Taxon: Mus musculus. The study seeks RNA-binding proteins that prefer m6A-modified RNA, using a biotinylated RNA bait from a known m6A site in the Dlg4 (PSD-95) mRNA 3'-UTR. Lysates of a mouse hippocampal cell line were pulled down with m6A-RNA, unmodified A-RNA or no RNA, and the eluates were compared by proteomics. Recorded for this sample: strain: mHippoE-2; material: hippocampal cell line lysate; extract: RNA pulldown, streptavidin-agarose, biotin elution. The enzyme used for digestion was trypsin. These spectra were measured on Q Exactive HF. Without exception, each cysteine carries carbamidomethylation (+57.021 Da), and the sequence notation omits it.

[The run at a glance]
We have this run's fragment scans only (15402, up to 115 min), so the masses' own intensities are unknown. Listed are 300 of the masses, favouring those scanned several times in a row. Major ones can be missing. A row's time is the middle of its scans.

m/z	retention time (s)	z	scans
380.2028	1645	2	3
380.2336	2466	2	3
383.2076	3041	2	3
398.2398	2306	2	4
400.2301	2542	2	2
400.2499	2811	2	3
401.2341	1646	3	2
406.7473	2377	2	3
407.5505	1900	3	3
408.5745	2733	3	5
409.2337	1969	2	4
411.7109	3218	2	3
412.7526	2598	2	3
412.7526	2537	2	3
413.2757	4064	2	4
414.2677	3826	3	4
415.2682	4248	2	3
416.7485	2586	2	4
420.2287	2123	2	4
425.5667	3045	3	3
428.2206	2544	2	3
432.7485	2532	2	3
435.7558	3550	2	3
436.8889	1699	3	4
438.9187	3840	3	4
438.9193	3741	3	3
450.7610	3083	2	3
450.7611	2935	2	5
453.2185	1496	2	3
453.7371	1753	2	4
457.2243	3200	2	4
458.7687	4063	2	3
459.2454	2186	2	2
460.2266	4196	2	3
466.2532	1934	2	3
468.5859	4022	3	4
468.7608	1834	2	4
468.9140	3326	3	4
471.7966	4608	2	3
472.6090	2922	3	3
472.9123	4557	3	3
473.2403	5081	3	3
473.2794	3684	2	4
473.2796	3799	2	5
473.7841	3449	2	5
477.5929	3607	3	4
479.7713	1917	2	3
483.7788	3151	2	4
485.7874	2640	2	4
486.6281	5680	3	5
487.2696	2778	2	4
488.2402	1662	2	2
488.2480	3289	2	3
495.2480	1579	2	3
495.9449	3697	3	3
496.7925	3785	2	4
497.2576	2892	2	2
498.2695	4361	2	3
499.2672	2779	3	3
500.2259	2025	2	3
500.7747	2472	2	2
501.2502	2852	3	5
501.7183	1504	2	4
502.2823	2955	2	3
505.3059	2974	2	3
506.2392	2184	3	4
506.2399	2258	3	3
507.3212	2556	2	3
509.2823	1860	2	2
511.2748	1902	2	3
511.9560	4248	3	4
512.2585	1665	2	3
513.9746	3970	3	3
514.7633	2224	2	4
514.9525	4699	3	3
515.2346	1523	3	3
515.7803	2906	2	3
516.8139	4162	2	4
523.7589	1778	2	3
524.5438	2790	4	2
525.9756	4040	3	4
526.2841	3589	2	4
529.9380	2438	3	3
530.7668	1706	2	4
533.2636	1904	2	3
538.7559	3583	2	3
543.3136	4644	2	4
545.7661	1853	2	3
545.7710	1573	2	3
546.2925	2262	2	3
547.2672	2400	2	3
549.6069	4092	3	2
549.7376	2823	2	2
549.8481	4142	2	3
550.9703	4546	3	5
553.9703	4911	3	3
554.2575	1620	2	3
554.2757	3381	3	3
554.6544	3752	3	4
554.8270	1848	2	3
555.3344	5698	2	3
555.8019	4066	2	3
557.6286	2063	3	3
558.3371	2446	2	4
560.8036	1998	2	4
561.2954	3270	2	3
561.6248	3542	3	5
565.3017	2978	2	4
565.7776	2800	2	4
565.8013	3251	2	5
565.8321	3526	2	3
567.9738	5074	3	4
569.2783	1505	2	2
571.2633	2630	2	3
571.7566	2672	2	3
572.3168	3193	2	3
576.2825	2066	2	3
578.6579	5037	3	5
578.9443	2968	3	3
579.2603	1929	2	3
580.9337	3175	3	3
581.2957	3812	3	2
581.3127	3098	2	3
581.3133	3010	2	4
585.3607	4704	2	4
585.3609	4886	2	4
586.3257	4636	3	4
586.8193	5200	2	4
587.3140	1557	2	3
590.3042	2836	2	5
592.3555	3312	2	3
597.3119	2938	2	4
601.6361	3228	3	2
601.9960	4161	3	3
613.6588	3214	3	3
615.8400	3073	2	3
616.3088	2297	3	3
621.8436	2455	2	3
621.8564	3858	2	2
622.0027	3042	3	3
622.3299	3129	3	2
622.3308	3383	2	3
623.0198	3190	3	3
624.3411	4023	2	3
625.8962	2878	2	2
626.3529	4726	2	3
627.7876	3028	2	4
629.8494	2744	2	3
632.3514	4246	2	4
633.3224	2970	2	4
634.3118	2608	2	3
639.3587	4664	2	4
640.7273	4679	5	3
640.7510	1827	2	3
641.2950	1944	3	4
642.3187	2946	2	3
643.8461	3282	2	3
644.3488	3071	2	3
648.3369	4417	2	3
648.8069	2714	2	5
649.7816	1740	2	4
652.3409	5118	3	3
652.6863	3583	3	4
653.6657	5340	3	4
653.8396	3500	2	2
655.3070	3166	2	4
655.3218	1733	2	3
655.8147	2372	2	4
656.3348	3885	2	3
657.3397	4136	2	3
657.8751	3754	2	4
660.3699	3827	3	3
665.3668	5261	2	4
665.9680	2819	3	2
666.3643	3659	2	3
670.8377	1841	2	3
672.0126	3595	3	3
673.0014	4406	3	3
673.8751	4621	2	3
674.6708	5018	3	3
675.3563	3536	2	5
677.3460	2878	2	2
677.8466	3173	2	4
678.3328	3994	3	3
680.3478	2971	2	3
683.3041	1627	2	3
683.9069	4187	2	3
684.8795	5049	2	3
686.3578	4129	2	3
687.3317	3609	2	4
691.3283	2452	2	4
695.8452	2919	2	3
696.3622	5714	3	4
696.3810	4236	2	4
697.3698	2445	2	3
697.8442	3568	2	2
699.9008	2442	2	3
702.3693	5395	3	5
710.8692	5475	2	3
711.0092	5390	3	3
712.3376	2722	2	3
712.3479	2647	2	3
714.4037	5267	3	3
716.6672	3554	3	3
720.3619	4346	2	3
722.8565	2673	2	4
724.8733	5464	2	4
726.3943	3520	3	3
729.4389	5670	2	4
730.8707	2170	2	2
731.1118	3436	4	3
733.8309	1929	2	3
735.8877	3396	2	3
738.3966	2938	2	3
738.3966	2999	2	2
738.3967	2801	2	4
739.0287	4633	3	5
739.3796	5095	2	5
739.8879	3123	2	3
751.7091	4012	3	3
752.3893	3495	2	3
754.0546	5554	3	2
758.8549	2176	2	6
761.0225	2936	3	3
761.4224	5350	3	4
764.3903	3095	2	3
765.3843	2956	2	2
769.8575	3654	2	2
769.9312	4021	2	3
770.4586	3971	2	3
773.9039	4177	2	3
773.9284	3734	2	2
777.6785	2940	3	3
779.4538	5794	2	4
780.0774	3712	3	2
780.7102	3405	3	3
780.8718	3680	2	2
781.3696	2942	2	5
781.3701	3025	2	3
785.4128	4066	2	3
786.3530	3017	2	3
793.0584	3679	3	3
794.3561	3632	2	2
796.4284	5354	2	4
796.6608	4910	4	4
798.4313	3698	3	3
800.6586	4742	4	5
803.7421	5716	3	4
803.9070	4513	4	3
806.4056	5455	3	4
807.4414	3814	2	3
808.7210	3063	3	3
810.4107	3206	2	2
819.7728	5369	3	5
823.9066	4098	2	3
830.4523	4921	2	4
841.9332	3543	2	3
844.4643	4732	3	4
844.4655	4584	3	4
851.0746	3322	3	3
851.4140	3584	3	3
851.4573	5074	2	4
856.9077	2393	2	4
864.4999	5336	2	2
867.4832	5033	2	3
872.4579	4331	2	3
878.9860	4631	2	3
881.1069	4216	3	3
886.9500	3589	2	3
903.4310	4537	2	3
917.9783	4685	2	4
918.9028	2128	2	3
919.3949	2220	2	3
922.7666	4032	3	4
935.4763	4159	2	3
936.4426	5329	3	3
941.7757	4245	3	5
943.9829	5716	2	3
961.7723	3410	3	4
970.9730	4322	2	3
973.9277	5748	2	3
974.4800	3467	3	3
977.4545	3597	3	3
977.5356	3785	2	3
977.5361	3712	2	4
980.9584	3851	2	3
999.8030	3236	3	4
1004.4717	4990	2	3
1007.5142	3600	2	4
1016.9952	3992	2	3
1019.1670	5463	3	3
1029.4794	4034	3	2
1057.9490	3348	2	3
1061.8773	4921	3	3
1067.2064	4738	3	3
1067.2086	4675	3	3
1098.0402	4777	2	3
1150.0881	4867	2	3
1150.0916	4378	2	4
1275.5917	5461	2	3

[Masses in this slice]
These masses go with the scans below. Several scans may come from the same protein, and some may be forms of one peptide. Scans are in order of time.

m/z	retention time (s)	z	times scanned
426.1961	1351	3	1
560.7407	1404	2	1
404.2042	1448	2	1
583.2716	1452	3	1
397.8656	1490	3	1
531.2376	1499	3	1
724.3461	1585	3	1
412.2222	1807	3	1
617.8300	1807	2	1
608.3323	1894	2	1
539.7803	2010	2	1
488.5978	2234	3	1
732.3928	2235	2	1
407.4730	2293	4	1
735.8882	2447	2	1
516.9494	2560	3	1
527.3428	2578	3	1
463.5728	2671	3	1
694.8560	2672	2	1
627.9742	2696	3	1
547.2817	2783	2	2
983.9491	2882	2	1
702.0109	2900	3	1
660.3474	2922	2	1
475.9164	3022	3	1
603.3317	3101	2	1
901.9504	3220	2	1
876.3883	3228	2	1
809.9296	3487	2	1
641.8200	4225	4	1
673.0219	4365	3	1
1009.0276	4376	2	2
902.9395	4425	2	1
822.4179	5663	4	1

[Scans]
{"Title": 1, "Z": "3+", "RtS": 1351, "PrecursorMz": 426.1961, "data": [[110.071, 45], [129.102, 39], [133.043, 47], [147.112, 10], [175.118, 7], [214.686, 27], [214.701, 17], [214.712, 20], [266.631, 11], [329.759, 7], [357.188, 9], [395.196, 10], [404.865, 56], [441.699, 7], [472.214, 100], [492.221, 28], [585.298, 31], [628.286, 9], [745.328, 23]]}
Fragment annotation: Imm-H 110.071, y1-H2O 129.102, Imm-C(cam) 133.043, y1 147.112, y4++ 266.631, b3 357.188, y3 395.196, parent-CH4SO+++ 404.865, b7++ 441.699, b4 472.214, b8++ 492.221, b5 585.298, y5-CH4SO 628.286, b6 745.328
Best match: RAEDLCHTM(+15.99)K (0.99)
Source protein: Leucine zipper protein 1 (Luzp1, Q8R4U7)

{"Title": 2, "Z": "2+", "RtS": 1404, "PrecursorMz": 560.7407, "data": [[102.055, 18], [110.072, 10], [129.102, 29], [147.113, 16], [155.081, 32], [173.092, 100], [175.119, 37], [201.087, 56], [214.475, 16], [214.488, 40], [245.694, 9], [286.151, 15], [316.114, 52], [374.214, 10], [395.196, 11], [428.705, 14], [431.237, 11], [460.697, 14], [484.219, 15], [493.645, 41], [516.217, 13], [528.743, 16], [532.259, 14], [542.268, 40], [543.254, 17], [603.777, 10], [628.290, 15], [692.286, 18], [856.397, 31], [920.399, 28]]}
Relative to scan 1, the neutral mass is about 156.10 Da lighter. Recurring here: that scan's y1 and y3. Shifted by that mass: that scan's b3 to 201.087 (b2 here), b4 to 316.114 (b3 here).
Fragment annotation: Imm-E 102.055, Imm-H 110.072, y1-H2O 129.102, y1 147.113, a2 173.092, b2 201.087, b3 316.114, y3 395.196, y7-CH4SO++ 428.705, y7++ 460.697, y8-H2O++ 516.217, parent-CH4SO++ 528.743, y4 532.259, y5-CH4SO 628.290, y5 692.286, y7-CH4SO 856.397, y7 920.399
Best match: AEDLCHTM(+15.99)K (0.99)
Source protein: Leucine zipper protein 1 (Luzp1, Q8R4U7)

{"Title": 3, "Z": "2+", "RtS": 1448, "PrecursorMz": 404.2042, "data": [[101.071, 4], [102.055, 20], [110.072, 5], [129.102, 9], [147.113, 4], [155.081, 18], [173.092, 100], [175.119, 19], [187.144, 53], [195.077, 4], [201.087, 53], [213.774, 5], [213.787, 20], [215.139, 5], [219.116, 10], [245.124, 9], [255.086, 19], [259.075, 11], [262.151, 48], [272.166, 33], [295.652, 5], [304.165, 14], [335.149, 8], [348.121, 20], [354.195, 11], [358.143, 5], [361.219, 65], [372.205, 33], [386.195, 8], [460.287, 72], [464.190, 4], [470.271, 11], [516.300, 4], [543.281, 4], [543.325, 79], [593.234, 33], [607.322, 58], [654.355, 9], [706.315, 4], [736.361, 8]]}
Fragment annotation: Imm-E 102.055, a2 173.092, y1 175.119, b2 201.087, y2-NH3 245.124, y2 262.151, y5-CH4SO++ 272.166, y5-NH3++ 295.652, y5++ 304.165, b3 348.121, y3 361.219, parent-CH4SO++ 372.205, y4 460.287, y5-CH4SO 543.325, y5 607.322, y6 736.361
Best match: AEM(+15.99)VVSR (0.99)
Source protein: Leucine zipper protein 1 (Luzp1, Q8R4U7)

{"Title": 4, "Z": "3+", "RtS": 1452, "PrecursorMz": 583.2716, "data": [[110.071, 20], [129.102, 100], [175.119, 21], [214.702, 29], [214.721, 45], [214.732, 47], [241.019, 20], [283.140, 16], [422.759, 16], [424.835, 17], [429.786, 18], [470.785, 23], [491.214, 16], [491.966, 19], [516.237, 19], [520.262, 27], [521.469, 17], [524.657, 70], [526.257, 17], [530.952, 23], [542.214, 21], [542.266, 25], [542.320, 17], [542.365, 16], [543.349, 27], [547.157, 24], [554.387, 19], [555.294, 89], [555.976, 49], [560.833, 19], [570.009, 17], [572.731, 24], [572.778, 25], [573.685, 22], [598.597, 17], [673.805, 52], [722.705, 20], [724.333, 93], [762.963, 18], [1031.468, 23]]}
Fragment annotation: Imm-H 110.071, y1 175.119, b3-H2O 283.140, y9++ 516.237, y4 520.262, y10++ 572.778, y12++ 673.805, y13++ 724.333, y9 1031.468
Best match: GDKTSDLSSEAHCGKR (0.90)
Source protein: Leucine zipper protein 1 (Luzp1, Q8R4U7)

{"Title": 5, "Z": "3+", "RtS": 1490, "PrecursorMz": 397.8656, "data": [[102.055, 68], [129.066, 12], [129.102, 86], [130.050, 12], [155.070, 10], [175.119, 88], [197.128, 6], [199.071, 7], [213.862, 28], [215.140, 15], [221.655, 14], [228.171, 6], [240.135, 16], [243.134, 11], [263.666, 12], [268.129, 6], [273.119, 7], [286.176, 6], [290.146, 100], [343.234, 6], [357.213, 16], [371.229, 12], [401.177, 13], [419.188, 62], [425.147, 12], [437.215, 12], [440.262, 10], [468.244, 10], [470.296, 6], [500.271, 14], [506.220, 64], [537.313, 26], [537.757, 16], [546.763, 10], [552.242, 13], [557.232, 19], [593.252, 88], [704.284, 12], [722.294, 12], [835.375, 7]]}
Fragment annotation: Imm-E 102.055, y1 175.119, int EL-CO 215.140, b2 228.171, int EL 243.134, y2-NH3 273.119, y2 290.146, b3 357.213, int KEL 371.229, y3-H2O 401.177, y3 419.188, b4 470.296, int KELE 500.271, y4 506.220, y9-H2O++ 537.757, y9++ 546.763, y5 593.252, y6-H2O 704.284, y6 722.294, y7 835.375
Best match: VKELESSEDR (0.99)
Source protein: Leucine zipper protein 1 (Luzp1, Q8R4U7)

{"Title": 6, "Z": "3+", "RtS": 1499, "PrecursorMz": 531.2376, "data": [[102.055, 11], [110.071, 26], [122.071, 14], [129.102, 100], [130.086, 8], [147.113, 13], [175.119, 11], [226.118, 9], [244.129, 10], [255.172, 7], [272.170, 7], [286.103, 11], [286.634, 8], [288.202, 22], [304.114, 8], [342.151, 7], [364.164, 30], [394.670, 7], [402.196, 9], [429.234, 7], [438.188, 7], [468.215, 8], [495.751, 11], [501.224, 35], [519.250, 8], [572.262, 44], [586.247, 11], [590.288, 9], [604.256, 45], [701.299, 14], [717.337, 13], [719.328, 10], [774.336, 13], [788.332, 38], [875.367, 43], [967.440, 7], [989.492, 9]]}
Against scan 4, this peptide measures about 156.10 Da lighter. Moved by the same mass, divided by the ion's charge: scan 4's y4 to 364.164 (y3 here), y9 to 875.367 (y8 here), y9++ to 438.188 (y8++ here).
Fragment annotation: Imm-E 102.055, Imm-H 110.071, y1-H2O 129.102, y1-NH3 130.086, y1 147.113, int DK 244.129, int TSD-H2O 286.103, y5++ 286.634, int TSD 304.114, y6-H2O++ 342.151, y3 364.164, y7++ 394.670, b4 402.196, y8++ 438.188, y4 501.224, y5 572.262, b6-H2O 586.247, b6 604.256, y6 701.299, b7 717.337, y7 788.332, y8 875.367
Best match: GDKTSDLSSEAHCGK (0.99)
Source protein: Leucine zipper protein 1 (Luzp1, Q8R4U7)

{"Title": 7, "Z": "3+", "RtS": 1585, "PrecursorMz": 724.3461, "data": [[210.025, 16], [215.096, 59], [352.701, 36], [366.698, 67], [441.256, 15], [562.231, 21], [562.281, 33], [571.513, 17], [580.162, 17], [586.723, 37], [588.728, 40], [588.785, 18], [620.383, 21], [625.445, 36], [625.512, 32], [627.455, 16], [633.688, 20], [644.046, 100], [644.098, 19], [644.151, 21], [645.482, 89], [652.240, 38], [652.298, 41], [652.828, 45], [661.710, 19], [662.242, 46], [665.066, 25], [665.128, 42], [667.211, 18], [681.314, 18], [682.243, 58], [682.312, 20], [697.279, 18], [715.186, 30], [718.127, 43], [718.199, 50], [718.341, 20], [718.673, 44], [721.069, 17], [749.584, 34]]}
Fragment annotation: b7++ 366.698, b4 441.256, b13++ 652.828, y6 697.279, parent-H2O+++ 718.341, parent-NH3+++ 718.673
Best match: RGQVPGHASQGTQAVESSCSK (0.60)
Source protein: Leucine zipper protein 1 (Luzp1, Q8R4U7), if the peptide is right

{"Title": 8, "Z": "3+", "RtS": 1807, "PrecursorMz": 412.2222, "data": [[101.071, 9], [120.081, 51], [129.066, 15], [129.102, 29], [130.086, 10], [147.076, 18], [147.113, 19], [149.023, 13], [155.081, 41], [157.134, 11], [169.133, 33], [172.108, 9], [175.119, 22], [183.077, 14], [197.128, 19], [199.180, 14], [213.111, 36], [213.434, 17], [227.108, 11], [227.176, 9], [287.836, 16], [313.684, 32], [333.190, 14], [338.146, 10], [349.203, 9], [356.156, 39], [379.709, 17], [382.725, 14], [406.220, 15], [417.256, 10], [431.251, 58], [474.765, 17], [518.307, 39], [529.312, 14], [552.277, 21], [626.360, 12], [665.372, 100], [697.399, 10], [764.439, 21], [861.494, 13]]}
Fragment annotation: a1 101.071, Imm-F 120.081, int PV-CO 169.133, a2 172.108, y1 175.119, b2-NH3 183.077, int PV 197.128, y5++ 333.190, b4-H2O 356.156, y6++ 382.725, parent-H2O+++ 406.220, y3 417.256, y7++ 431.251, y8++ 474.765, y4 518.307, b6-H2O 552.277, y5 665.372, y6 764.439, y7 861.494
Best match: QASSPVFTNKR (0.99)
Source protein: Leucine zipper protein 1 (Luzp1, Q8R4U7)

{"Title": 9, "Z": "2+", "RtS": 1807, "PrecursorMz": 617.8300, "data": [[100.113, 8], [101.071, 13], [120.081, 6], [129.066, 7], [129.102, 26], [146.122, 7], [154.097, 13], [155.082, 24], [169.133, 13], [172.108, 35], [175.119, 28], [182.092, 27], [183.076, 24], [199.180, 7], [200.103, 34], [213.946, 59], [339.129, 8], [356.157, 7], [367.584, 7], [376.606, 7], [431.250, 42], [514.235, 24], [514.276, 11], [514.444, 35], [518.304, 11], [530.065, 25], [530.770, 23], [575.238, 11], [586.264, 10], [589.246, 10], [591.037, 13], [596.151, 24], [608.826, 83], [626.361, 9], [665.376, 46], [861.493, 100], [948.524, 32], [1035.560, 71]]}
The same neutral mass as scan 8, in a different charge state and at about the same time. The peaks in common include that scan's y1, y4, y5, y7 and y7++.
Fragment annotation: a1 101.071, Imm-F 120.081, a2 172.108, y1 175.119, b2-H2O 182.092, b2-NH3 183.076, b2 200.103, b4-H2O 356.157, y7++ 431.250, y4 518.304, b10++ 530.770, parent-H2O++ 608.826, y5 665.376, y7 861.493, y8 948.524, y9 1035.560
Best match: QASSPVFTNKR (0.99)
Source protein: Leucine zipper protein 1 (Luzp1, Q8R4U7)

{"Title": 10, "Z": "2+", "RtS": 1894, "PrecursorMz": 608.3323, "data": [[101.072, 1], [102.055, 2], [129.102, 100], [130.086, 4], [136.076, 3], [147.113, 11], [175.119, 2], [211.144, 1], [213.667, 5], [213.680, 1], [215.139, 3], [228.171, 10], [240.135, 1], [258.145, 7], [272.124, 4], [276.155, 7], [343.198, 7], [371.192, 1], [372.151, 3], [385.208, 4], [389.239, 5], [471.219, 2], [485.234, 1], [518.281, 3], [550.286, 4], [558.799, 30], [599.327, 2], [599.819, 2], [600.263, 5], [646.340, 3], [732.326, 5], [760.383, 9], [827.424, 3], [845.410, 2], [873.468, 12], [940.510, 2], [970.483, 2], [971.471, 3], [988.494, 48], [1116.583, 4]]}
Fragment annotation: Imm-Q 101.072, Imm-E 102.055, y1-H2O 129.102, y1-NH3 130.086, y1 147.113, b2-NH3 211.144, b2 228.171, y2-H2O 258.145, y2 276.155, b3 343.198, int QEI 371.192, int NQE 372.151, y3 389.239, int DLNQ 471.219, int LNQE 485.234, y4 518.281, y9-NH3++ 550.286, y9++ 558.799, parent-H2O++ 599.327, parent-NH3++ 599.819, y5 646.340, y6 760.383, b7 827.424, y7 873.468, b8 940.510, y8-H2O 970.483, y8-NH3 971.471, y8 988.494, y9 1116.583
Best match: VKDLNQEIEK (0.99)
Source protein: Leucine zipper protein 1 (Luzp1, Q8R4U7)

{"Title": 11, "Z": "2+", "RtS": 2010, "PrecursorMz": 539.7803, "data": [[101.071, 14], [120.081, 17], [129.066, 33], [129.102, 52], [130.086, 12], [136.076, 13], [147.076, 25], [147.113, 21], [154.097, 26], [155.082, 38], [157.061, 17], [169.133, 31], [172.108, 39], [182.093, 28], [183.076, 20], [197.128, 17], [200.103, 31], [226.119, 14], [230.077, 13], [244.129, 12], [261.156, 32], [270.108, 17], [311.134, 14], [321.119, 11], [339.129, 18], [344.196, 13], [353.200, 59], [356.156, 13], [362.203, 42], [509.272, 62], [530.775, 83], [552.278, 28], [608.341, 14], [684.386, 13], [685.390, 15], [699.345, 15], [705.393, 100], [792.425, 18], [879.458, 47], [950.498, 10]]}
Relative to scan 8, this peptide measures about 156.10 Da lighter. Shifted by that mass: scan 8's y3 to 261.156 (y2 here), y4 to 362.203 (y3 here), y5 to 509.272 (y4 here), y6 to 608.341 (y5 here), y7 to 705.393 (y6 here).
Fragment annotation: a1 101.071, Imm-F 120.081, y1-H2O 129.102, y1-NH3 130.086, y1 147.113, int PV-CO 169.133, a2 172.108, b2-H2O 182.093, b2-NH3 183.076, int PV 197.128, b2 200.103, y2-NH3 244.129, y2 261.156, b3-NH3 270.108, y3-H2O 344.196, y6++ 353.200, b4-H2O 356.156, y3 362.203, y4 509.272, parent-H2O++ 530.775, b6-H2O 552.278, y5 608.341, b7-H2O 699.345, y6 705.393, y7 792.425, y8 879.458, y9 950.498
Best match: QASSPVFTNK (0.99)
Source protein: Leucine zipper protein 1 (Luzp1, Q8R4U7)

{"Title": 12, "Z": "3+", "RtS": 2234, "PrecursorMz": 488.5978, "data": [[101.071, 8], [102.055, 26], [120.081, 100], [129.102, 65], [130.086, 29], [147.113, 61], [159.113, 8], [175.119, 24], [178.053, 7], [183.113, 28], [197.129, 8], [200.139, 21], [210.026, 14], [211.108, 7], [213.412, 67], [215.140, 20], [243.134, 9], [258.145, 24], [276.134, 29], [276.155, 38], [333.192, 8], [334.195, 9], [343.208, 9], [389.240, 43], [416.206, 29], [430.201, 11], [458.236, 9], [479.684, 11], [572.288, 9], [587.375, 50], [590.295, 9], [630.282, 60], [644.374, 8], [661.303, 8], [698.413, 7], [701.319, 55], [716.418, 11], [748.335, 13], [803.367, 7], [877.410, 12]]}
Fragment annotation: Imm-E 102.055, y1-H2O 129.102, y1-NH3 130.086, y1 147.113, y2-H2O 258.145, y2 276.155, y3 389.240, b9-H2O++ 430.201, b6-H2O 572.288, y5 587.375, b6 590.295, y6-H2O 698.413, y6 716.418, b9 877.410
Best match: KIM(+15.99)GGSGTEVVLEK (0.90)
Source protein: Leucine zipper protein 1 (Luzp1, Q8R4U7)

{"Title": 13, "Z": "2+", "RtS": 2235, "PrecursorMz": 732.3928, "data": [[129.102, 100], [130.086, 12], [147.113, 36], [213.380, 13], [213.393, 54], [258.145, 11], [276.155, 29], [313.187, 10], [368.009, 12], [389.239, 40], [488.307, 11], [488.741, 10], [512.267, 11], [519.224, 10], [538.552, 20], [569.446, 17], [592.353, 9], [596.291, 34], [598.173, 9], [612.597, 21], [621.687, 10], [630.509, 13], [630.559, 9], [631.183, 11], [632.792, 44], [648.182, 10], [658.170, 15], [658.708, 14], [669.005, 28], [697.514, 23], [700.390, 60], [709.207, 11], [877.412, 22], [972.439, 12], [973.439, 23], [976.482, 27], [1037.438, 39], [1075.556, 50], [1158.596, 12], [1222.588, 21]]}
Same neutral mass as scan 12, at another charge and at about the same time. Shared peaks include that scan's b9, y1, y2 and y3.
Fragment annotation: y1-H2O 129.102, y1-NH3 130.086, y1 147.113, y2-H2O 258.145, y2 276.155, y3 389.239, y4 488.307, b10++ 488.741, parent-CH4SO++ 700.390, b9 877.412, b10 976.482, y12-CH4SO 1158.596, y12 1222.588
Best match: KIM(+15.99)GGSGTEVVLEK (0.90)
Source protein: Leucine zipper protein 1 (Luzp1, Q8R4U7)

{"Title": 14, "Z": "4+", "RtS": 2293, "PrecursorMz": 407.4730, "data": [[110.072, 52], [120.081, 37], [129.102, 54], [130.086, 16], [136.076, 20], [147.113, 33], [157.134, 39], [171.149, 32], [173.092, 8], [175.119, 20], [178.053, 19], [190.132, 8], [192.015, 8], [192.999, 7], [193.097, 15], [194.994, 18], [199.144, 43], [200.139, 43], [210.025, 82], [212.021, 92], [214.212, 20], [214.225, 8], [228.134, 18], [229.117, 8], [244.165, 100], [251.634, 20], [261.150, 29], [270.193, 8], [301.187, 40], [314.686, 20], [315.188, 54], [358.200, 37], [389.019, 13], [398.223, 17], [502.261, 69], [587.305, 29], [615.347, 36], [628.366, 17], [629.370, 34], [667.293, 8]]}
Fragment annotation: Imm-H 110.072, y1-H2O 129.102, y1-NH3 130.086, y1 147.113, b4++ 261.150, b2 270.193, y3 301.187
Best match: RIHNPLEHSELPGK (0.90)
Source protein: Leucine zipper protein 1 (Luzp1, Q8R4U7)

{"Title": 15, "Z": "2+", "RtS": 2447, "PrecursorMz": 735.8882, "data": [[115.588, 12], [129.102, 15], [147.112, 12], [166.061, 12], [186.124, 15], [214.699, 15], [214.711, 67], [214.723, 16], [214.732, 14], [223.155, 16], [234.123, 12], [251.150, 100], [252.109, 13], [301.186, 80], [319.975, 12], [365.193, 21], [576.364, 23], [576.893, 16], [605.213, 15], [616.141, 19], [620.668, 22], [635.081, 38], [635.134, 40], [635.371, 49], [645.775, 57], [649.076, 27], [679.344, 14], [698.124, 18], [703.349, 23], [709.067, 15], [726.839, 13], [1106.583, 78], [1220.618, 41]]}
Fragment annotation: y1-H2O 129.102, y1 147.112, y2-H2O 186.124, a2 223.155, b2 251.150, y3 301.186, b3 365.193, y12++ 679.344, y10 1106.583, y11 1220.618
Best match: IHNPLEHSELPGK (0.90)
Source protein: Leucine zipper protein 1 (Luzp1, Q8R4U7)

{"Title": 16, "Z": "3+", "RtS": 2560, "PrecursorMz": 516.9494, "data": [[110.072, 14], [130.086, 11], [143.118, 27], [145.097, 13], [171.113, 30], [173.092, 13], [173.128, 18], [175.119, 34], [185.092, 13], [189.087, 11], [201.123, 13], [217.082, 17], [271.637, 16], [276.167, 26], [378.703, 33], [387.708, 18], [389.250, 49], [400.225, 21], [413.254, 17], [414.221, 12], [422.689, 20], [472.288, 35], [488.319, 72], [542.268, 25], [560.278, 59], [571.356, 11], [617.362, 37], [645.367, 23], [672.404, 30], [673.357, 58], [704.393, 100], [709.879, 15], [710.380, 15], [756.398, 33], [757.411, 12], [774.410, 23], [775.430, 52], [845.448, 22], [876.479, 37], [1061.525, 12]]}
Fragment annotation: int TA-CO 145.097, int TA 173.092, int SL-CO 173.128, y1 175.119, int SE-CO 189.087, int SL 201.123, int SE 217.082, b5-H2O++ 271.637, y2 276.167, b7-H2O++ 378.703, b7++ 387.708, y3 389.250, b8-H2O++ 414.221, y4 488.319, b5-H2O 542.268, b5 560.278, y5 617.362, a6 645.367, b6 673.357, y6 704.393, b7-H2O 756.398, b7 774.410, y7 775.430, b8 845.448, y8 876.479, b10 1061.525
Best match: RTQSSLTASEVLTR (0.99)
Source protein: Leucine zipper protein 1 (Luzp1, Q8R4U7)

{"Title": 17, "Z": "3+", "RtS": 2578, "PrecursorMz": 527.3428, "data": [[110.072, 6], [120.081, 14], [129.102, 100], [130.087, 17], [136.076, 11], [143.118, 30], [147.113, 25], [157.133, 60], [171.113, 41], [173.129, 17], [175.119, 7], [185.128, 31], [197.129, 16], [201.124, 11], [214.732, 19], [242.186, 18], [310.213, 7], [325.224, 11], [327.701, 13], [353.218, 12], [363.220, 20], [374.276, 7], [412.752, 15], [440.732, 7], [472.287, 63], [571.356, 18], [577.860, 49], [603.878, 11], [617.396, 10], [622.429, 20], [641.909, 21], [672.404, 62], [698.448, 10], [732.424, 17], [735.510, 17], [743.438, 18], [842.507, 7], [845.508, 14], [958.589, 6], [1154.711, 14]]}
Fragment annotation: y1-H2O 129.102, y1-NH3 130.087, y1 147.113, a2 157.133, b2 185.128, int PVI 310.213, int KPV 325.224, y3 374.276, y10++ 577.860, b11++ 603.878, y5 617.396, b6 622.429, y11++ 641.909, y12++ 698.448, y6 732.424, b7 735.510, y7 845.508, y8 958.589, y10 1154.711
Best match: AIIKPVIIDKDVKK (0.99)
Source protein: Leucine zipper protein 1 (Luzp1, Q8R4U7)

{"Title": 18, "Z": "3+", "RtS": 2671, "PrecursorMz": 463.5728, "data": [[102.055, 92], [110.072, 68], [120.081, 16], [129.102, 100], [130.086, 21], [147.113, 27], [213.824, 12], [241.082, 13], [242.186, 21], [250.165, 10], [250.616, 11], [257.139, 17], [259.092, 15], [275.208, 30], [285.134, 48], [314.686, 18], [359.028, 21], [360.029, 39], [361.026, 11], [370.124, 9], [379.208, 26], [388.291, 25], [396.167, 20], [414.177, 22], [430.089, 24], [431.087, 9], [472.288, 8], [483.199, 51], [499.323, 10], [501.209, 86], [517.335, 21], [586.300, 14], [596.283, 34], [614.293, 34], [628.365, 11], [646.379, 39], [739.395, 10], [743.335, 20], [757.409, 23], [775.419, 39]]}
Fragment annotation: Imm-E 102.055, Imm-H 110.072, Imm-F 120.081, y1-H2O 129.102, y1-NH3 130.086, y1 147.113, int EE-H2O 241.082, int LK 242.186, y4-H2O++ 250.165, a2 257.139, int EE 259.092, y2 275.208, b2 285.134, y5-H2O++ 314.686, y6-H2O++ 379.208, y3 388.291, b3-H2O 396.167, b3 414.177, b4-H2O 483.199, y4-H2O 499.323, b4 501.209, y4 517.335, a5 586.300, b5-H2O 596.283, b5 614.293, y5-H2O 628.365, y5 646.379, b6 743.335, y6-H2O 757.409, y6 775.419
Best match: HFESLEEELKK (0.99)
Source protein: Leucine zipper protein 1 (Luzp1, Q8R4U7)

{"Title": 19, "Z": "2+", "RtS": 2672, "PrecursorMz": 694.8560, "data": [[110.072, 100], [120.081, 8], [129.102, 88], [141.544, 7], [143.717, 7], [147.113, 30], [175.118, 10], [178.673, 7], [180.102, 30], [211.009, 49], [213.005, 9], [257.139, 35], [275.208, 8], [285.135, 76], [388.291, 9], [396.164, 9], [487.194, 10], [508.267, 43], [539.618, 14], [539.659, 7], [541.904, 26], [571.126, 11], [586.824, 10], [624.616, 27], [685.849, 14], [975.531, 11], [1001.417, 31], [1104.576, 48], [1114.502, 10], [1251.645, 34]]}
Same neutral mass as scan 18, in a different charge state and at about the same time. Shared peaks include that scan's b2, y1, y2 and y3.
Fragment annotation: Imm-H 110.072, Imm-F 120.081, y1-H2O 129.102, y1 147.113, a2 257.139, y2 275.208, b2 285.135, y3 388.291, b3-H2O 396.164, parent-H2O++ 685.849, y8 975.531, b8 1001.417, y9 1104.576, b9 1114.502, y10 1251.645
Best match: HFESLEEELKK (0.99)
Source protein: Leucine zipper protein 1 (Luzp1, Q8R4U7)

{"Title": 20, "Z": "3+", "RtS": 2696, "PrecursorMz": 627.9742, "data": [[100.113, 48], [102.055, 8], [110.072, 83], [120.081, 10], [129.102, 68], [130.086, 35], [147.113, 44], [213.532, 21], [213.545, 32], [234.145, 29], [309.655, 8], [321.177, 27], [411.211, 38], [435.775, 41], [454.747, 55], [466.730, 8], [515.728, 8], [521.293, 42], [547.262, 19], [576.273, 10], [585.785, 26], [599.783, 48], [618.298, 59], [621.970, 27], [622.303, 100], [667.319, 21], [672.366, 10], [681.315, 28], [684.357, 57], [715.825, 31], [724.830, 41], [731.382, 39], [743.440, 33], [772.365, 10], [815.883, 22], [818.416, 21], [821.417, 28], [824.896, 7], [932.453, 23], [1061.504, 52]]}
Fragment annotation: Imm-E 102.055, Imm-H 110.072, Imm-F 120.081, y1-H2O 129.102, y1-NH3 130.086, y1 147.113, y2 234.145, b5++ 309.655, y3 321.177, y7++ 411.211, b8++ 466.730, y5 521.293, b4 547.262, y10++ 576.273, b10++ 599.783, b5 618.298, parent-H2O+++ 621.970, parent-NH3+++ 622.303, b11++ 681.315, y6 684.357, b12-H2O++ 715.825, b12++ 724.830, b6 731.382, b13-H2O++ 772.365, b14-H2O++ 815.883, b7 818.416, y7 821.417, b14++ 824.896, b8 932.453, b9 1061.504
Best match: NREFALSNEHYSLSSK (0.99)
Source protein: Leucine zipper protein 1 (Luzp1, Q8R4U7)

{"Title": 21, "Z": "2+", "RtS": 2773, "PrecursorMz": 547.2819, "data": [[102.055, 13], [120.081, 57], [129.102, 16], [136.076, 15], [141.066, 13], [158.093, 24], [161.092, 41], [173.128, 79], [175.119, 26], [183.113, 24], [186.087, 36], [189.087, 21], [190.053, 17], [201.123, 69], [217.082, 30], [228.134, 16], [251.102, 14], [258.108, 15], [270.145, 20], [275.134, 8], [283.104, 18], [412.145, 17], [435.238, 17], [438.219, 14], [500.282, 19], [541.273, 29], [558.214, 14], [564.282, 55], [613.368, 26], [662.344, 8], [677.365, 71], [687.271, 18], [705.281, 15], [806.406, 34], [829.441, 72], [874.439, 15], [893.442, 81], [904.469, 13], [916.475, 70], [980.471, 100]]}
Fragment annotation: Imm-E 102.055, y1-NH3 158.093, a2 173.128, y1 175.119, b2-H2O 183.113, int SE-CO 189.087, b2 201.123, int SE 217.082, b3-H2O 270.145, y3 435.238, y7-H2O++ 438.219, y4-CH4SO 500.282, y4 564.282, y5-CH4SO 613.368, y5 677.365, y6 806.406, y7-CH4SO 829.441, y7 893.442, y8-CH4SO 916.475, y8 980.471
Best match: ISSELEM(+15.99)LR (0.99)
Source protein: Leucine zipper protein 1 (Luzp1, Q8R4U7)

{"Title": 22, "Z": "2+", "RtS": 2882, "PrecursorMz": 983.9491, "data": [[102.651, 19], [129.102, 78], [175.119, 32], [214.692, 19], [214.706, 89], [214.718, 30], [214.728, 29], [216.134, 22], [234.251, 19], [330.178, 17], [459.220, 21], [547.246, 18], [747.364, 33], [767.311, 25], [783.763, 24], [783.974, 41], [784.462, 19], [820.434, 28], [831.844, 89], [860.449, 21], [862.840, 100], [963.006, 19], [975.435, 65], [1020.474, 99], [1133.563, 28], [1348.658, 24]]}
Fragment annotation: y1 175.119, b2 216.134, b3 330.178, b4 459.220, y4 547.246, y6 747.364, y7 860.449, parent-NH3++ 975.435, y8 1020.474, y9 1133.563, y11 1348.658
Best match: SKNECSQLCLSLNEER (0.99)
Source protein: Leucine zipper protein 1 (Luzp1, Q8R4U7)

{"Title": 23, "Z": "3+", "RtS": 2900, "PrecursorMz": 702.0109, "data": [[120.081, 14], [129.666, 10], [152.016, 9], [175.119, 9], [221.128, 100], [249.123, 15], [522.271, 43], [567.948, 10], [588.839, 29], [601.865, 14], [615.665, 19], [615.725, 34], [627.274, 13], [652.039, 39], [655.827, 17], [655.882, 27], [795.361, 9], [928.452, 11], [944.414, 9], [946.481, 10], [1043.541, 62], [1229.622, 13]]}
Fragment annotation: Imm-F 120.081, a2 221.128, b2 249.123, y10++ 522.271, y18++ 928.452, b9-H2O 944.414, y9 946.481, y10 1043.541, y12 1229.622
Best match: TFSDSTHVSVPN(+0.98)DIVGKGDK (0.50)
Source protein: Leucine zipper protein 1 (Luzp1, Q8R4U7), if the peptide is right

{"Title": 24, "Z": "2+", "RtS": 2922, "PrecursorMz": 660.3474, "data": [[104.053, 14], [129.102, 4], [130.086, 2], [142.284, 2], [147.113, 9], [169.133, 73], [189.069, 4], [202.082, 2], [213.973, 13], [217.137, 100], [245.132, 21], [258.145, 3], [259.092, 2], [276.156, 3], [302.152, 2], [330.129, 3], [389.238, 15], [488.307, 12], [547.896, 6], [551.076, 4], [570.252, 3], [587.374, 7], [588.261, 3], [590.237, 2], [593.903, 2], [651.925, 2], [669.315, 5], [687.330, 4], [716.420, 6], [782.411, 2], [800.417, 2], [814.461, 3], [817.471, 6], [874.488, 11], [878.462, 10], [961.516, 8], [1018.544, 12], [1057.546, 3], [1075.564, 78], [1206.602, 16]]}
Against scan 13, the neutral mass is about 144.09 Da lighter. Shared peaks include that scan's y1, y2, y3 and y4.
Fragment annotation: Imm-M 104.053, y1-H2O 129.102, y1-NH3 130.086, y1 147.113, int MG 189.069, int GGS 202.082, a2 217.137, b2 245.132, y2-H2O 258.145, y2 276.156, b3 302.152, y3 389.238, y4 488.307, y5 587.374, y6 716.420, y7 817.471, y8 874.488, y9 961.516, y10 1018.544, y11-H2O 1057.546, y11 1075.564, y12 1206.602
Best match: IMGGSGTEVVLEK (0.99)
Source protein: Leucine zipper protein 1 (Luzp1, Q8R4U7)

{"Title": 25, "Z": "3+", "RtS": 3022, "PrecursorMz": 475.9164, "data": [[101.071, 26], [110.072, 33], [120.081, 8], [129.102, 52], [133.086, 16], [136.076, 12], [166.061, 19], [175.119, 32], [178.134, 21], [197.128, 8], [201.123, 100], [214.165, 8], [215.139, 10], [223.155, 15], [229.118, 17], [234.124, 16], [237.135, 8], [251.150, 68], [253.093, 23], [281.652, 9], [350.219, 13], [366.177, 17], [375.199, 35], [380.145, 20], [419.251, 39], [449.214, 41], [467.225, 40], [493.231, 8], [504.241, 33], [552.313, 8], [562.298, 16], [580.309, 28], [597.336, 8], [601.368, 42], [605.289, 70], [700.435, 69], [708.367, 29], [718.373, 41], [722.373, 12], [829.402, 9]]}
Fragment annotation: Imm-Q 101.071, Imm-H 110.072, y1 175.119, int IT-H2O 197.128, int DI-CO 201.123, int IT 215.139, int DI 229.118, b2 253.093, b5-H2O++ 281.652, b3 366.177, y3 375.199, b4-H2O 449.214, b4 467.225, y4 504.241, a5 552.313, b5-H2O 562.298, b5 580.309, y5 605.289, b6 708.367, y6 718.373, y7-NH3 829.402
Best match: HDITLQLTEAER (0.99)
Source protein: Leucine zipper protein 1 (Luzp1, Q8R4U7)

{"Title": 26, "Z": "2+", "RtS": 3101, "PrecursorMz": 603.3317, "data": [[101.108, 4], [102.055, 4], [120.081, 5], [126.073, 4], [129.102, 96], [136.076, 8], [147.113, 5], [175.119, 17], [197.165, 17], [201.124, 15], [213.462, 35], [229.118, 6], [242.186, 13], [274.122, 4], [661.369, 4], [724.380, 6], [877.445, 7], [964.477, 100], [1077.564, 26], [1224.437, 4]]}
Fragment annotation: a1 101.108, Imm-E 102.055, y1 175.119, int IS 201.124, b2 242.186, y5 661.369, y7 877.445, y8 964.477, y9 1077.564
Best match: KISSELEMLR (0.99)
Source protein: Leucine zipper protein 1 (Luzp1, Q8R4U7)

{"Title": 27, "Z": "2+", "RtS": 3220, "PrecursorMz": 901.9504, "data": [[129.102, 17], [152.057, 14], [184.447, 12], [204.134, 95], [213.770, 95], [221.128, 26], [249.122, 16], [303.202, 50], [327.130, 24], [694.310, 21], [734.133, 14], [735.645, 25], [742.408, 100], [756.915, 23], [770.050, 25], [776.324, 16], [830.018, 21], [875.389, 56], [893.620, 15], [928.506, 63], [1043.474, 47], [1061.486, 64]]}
Fragment annotation: y1-H2O 129.102, y2 204.134, a2 221.128, b2 249.122, y3 303.202, int PND 327.130, b13++ 694.310, y7 742.408, b7 776.324, b8 875.389, y9 928.506, b10-H2O 1043.474, b10 1061.486
Best match: TFSDSTHVSVPNDIVGK (0.90)
Source protein: Leucine zipper protein 1 (Luzp1, Q8R4U7)

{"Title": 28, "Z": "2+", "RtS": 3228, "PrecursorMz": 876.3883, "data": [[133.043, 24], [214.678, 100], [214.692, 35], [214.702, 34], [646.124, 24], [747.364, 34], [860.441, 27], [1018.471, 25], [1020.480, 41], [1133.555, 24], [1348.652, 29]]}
Against scan 22, the neutral mass is about 215.12 Da lighter. Recurring here: scan 22's y6, y7, y8, y9 and y11.
Fragment annotation: Imm-C(cam) 133.043, y6 747.364, y7 860.441, y8 1020.480, y9 1133.555, y11 1348.652
Best match: NECSQLCLSLNEER (0.90)
Source protein: Leucine zipper protein 1 (Luzp1, Q8R4U7)

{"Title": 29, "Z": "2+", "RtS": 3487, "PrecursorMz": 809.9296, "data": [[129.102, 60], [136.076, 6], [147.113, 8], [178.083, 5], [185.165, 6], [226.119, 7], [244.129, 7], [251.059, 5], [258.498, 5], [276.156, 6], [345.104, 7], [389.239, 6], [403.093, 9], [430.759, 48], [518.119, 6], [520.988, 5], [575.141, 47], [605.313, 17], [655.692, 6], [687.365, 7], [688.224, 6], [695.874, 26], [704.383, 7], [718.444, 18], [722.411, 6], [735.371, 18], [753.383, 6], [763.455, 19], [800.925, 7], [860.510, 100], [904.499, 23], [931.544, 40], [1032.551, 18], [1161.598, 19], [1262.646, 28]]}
Fragment annotation: y1-H2O 129.102, y1 147.113, y2 276.156, y3 389.239, y5 605.313, y12++ 695.874, y6 704.383, y13++ 753.383, parent-H2O++ 800.925, y8 904.499, y9 1032.551, y10 1161.598, y11 1262.646
Best match: LDKTEQSLVSELEK (0.99)
Source protein: Leucine zipper protein 1 (Luzp1, Q8R4U7)

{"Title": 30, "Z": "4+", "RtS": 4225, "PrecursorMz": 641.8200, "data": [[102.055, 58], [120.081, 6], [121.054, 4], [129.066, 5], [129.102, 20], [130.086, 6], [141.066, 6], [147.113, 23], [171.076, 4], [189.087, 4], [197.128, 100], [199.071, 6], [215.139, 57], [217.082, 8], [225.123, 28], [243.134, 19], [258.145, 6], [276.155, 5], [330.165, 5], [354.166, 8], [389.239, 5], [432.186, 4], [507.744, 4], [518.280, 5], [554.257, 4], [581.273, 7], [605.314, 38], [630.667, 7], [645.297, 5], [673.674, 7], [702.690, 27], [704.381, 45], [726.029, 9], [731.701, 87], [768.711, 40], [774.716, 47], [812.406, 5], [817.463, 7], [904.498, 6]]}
Against scan 29, the neutral mass is about 945.41 Da heavier. The peaks in common include that scan's y1, y2, y3, y5, y6 and y8.
Fragment annotation: a1 102.055, y1-H2O 129.102, y1-NH3 130.086, y1 147.113, int ES-CO 189.087, int ES-H2O 199.071, a2 215.139, int ES 217.082, b2-H2O 225.123, b2 243.134, y2-H2O 258.145, y2 276.155, int LES 330.165, b3-H2O 354.166, y3 389.239, y4 518.280, b14+++ 554.257, y5 605.314, y16+++ 630.667, y17+++ 673.674, y18+++ 702.690, y6 704.381, y19+++ 731.701, y20+++ 774.716, y21+++ 812.406, y7 817.463, y8 904.498
Best match: ELESSEDRLDKTEQSLVSELEK (0.99)
Source protein: Leucine zipper protein 1 (Luzp1, Q8R4U7)

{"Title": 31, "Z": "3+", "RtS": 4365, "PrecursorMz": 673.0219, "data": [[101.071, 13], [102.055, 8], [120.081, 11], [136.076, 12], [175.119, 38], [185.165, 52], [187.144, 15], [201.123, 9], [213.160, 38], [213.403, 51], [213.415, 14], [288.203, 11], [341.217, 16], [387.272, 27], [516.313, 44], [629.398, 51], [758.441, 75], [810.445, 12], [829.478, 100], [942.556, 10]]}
Fragment annotation: Imm-Q 101.071, Imm-E 102.055, y1 175.119, a2 185.165, b2 213.160, y2 288.203, b3 341.217, y3 387.272, y4 516.313, y5 629.398, y6 758.441, y7 829.478, y8 942.556
Best match: VIQAEGSDSSTLAEIEVLR (0.99)
Source protein: Leucine zipper protein 1 (Luzp1, Q8R4U7)

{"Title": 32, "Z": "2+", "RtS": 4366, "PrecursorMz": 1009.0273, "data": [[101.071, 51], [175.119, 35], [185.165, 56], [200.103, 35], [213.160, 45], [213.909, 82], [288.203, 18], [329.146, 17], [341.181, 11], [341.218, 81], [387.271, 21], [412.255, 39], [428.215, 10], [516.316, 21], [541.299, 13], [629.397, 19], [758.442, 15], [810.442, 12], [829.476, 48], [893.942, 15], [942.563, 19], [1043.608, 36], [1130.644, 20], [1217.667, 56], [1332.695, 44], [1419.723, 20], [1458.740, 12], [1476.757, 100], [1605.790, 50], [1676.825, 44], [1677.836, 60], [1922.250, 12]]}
Same neutral mass as scan 31, in a different charge state and at about the same time. Shared peaks include scan 31's y1, y2, y3, y4, y5, y6, y7 and y8.
Fragment annotation: Imm-Q 101.071, y1 175.119, a2 185.165, int QA 200.103, b2 213.160, y2 288.203, int QAE 329.146, b3 341.218, y3 387.271, b4 412.255, y4 516.316, b5 541.299, y5 629.397, y6 758.442, y7 829.476, y17-H2O++ 893.942, y8 942.563, y9 1043.608, y10 1130.644, y11 1217.667, y12 1332.695, y13 1419.723, y14-H2O 1458.740, y14 1476.757, y15 1605.790, y16 1676.825, y16 iso1 1677.836
Best match: VIQAEGSDSSTLAEIEVLR (0.99)
Source protein: Leucine zipper protein 1 (Luzp1, Q8R4U7)

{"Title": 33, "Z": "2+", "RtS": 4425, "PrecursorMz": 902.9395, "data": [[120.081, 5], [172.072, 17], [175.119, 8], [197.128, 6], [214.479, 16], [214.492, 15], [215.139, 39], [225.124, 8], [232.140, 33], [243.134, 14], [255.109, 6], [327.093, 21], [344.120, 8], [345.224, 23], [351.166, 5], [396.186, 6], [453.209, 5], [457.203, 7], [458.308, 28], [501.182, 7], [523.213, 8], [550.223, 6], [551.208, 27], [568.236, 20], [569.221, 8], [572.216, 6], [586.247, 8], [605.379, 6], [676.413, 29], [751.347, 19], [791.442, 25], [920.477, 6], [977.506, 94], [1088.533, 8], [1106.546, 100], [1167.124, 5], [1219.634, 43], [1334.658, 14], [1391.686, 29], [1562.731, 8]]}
Fragment annotation: Imm-F 120.081, int GN 172.072, y1 175.119, a2 215.139, b2-H2O 225.124, y2 232.140, b2 243.134, int GNGD 344.120, y3 345.224, b4-H2O 396.186, b5-H2O 453.209, y4 458.308, b6-H2O 568.236, b6-NH3 569.221, b6 586.247, y5 605.379, y6 676.413, y7 791.442, y8 920.477, y9 977.506, y10-H2O 1088.533, y10 1106.546, y11 1219.634, y12 1334.658, y13 1391.686, y15 1562.731
Best match: ELGNGDIEGEDAFLLGR (0.99)
Source protein: Leucine zipper protein 1 (Luzp1, Q8R4U7)

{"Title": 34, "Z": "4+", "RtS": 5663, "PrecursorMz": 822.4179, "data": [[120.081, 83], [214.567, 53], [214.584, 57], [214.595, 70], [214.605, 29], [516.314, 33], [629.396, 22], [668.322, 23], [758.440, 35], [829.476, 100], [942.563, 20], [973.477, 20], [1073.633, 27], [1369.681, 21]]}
Against scan 31, the neutral mass is about 1269.60 Da heavier. The peaks in common include that scan's y4, y5, y6, y7 and y8.
Fragment annotation: y4 516.314, y5 629.396, y6 758.440, y7 829.476, y8 942.563, b12 1369.681
Best match: AEDELLDLQDKVIQAEGSDSSTLAEIEVLR (0.60)
Source protein: Leucine zipper protein 1 (Luzp1, Q8R4U7), if the peptide is right

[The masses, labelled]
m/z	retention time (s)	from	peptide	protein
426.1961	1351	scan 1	RAEDLCHTM(+15.99)K	Luzp1
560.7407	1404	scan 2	AEDLCHTM(+15.99)K	Luzp1
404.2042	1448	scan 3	AEM(+15.99)VVSR	Luzp1
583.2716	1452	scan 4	GDKTSDLSSEAHCGKR	Luzp1
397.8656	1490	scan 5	VKELESSEDR	Luzp1
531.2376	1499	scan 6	GDKTSDLSSEAHCGK	Luzp1
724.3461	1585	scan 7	RGQVPGHASQGTQAVESSCSK (uncertain)	Luzp1, if the peptide is right
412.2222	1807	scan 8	QASSPVFTNKR	Luzp1
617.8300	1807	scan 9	QASSPVFTNKR	Luzp1
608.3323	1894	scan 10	VKDLNQEIEK	Luzp1
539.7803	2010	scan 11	QASSPVFTNK	Luzp1
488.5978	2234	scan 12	KIM(+15.99)GGSGTEVVLEK	Luzp1
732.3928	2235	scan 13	KIM(+15.99)GGSGTEVVLEK	Luzp1
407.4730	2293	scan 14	RIHNPLEHSELPGK	Luzp1
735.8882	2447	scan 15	IHNPLEHSELPGK	Luzp1
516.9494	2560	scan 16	RTQSSLTASEVLTR	Luzp1
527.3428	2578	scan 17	AIIKPVIIDKDVKK	Luzp1
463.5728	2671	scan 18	HFESLEEELKK	Luzp1
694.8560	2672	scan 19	HFESLEEELKK	Luzp1
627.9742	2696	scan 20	NREFALSNEHYSLSSK	Luzp1
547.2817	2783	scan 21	ISSELEM(+15.99)LR	Luzp1
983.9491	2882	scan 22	SKNECSQLCLSLNEER	Luzp1
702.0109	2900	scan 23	TFSDSTHVSVPN(+0.98)DIVGKGDK (uncertain)	Luzp1, if the peptide is right
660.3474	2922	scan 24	IMGGSGTEVVLEK	Luzp1
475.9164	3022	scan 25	HDITLQLTEAER	Luzp1
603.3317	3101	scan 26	KISSELEMLR	Luzp1
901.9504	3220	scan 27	TFSDSTHVSVPNDIVGK	Luzp1
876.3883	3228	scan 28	NECSQLCLSLNEER	Luzp1
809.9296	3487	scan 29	LDKTEQSLVSELEK	Luzp1
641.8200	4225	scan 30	ELESSEDRLDKTEQSLVSELEK	Luzp1
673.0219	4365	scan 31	VIQAEGSDSSTLAEIEVLR	Luzp1
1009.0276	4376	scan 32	VIQAEGSDSSTLAEIEVLR	Luzp1
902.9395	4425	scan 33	ELGNGDIEGEDAFLLGR	Luzp1
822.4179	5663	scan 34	AEDELLDLQDKVIQAEGSDSSTLAEIEVLR (uncertain)	Luzp1, if the peptide is right

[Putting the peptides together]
- Scans 1, 2, 3, 4, 5, 6, 8, 9, 10, 11, 12, 13, 14, 15, 16, 17, 18, 19, 20, 21, 22, 24, 25, 26, 27, 28, 29, 30, 31, 32 and 33: 27 peptides of Leucine zipper protein 1 (Luzp1, Q8R4U7). These scans cover residues 51-69, 84-93, 130-145, 150-159, 162-185, 289-298, 305-315, 353-369, 405-431, 511-543, 755-781, 850-861, 871-877, 985-998 and 1030-1043 of its 1068 residues. Scans 7, 23 and 34 may belong here too.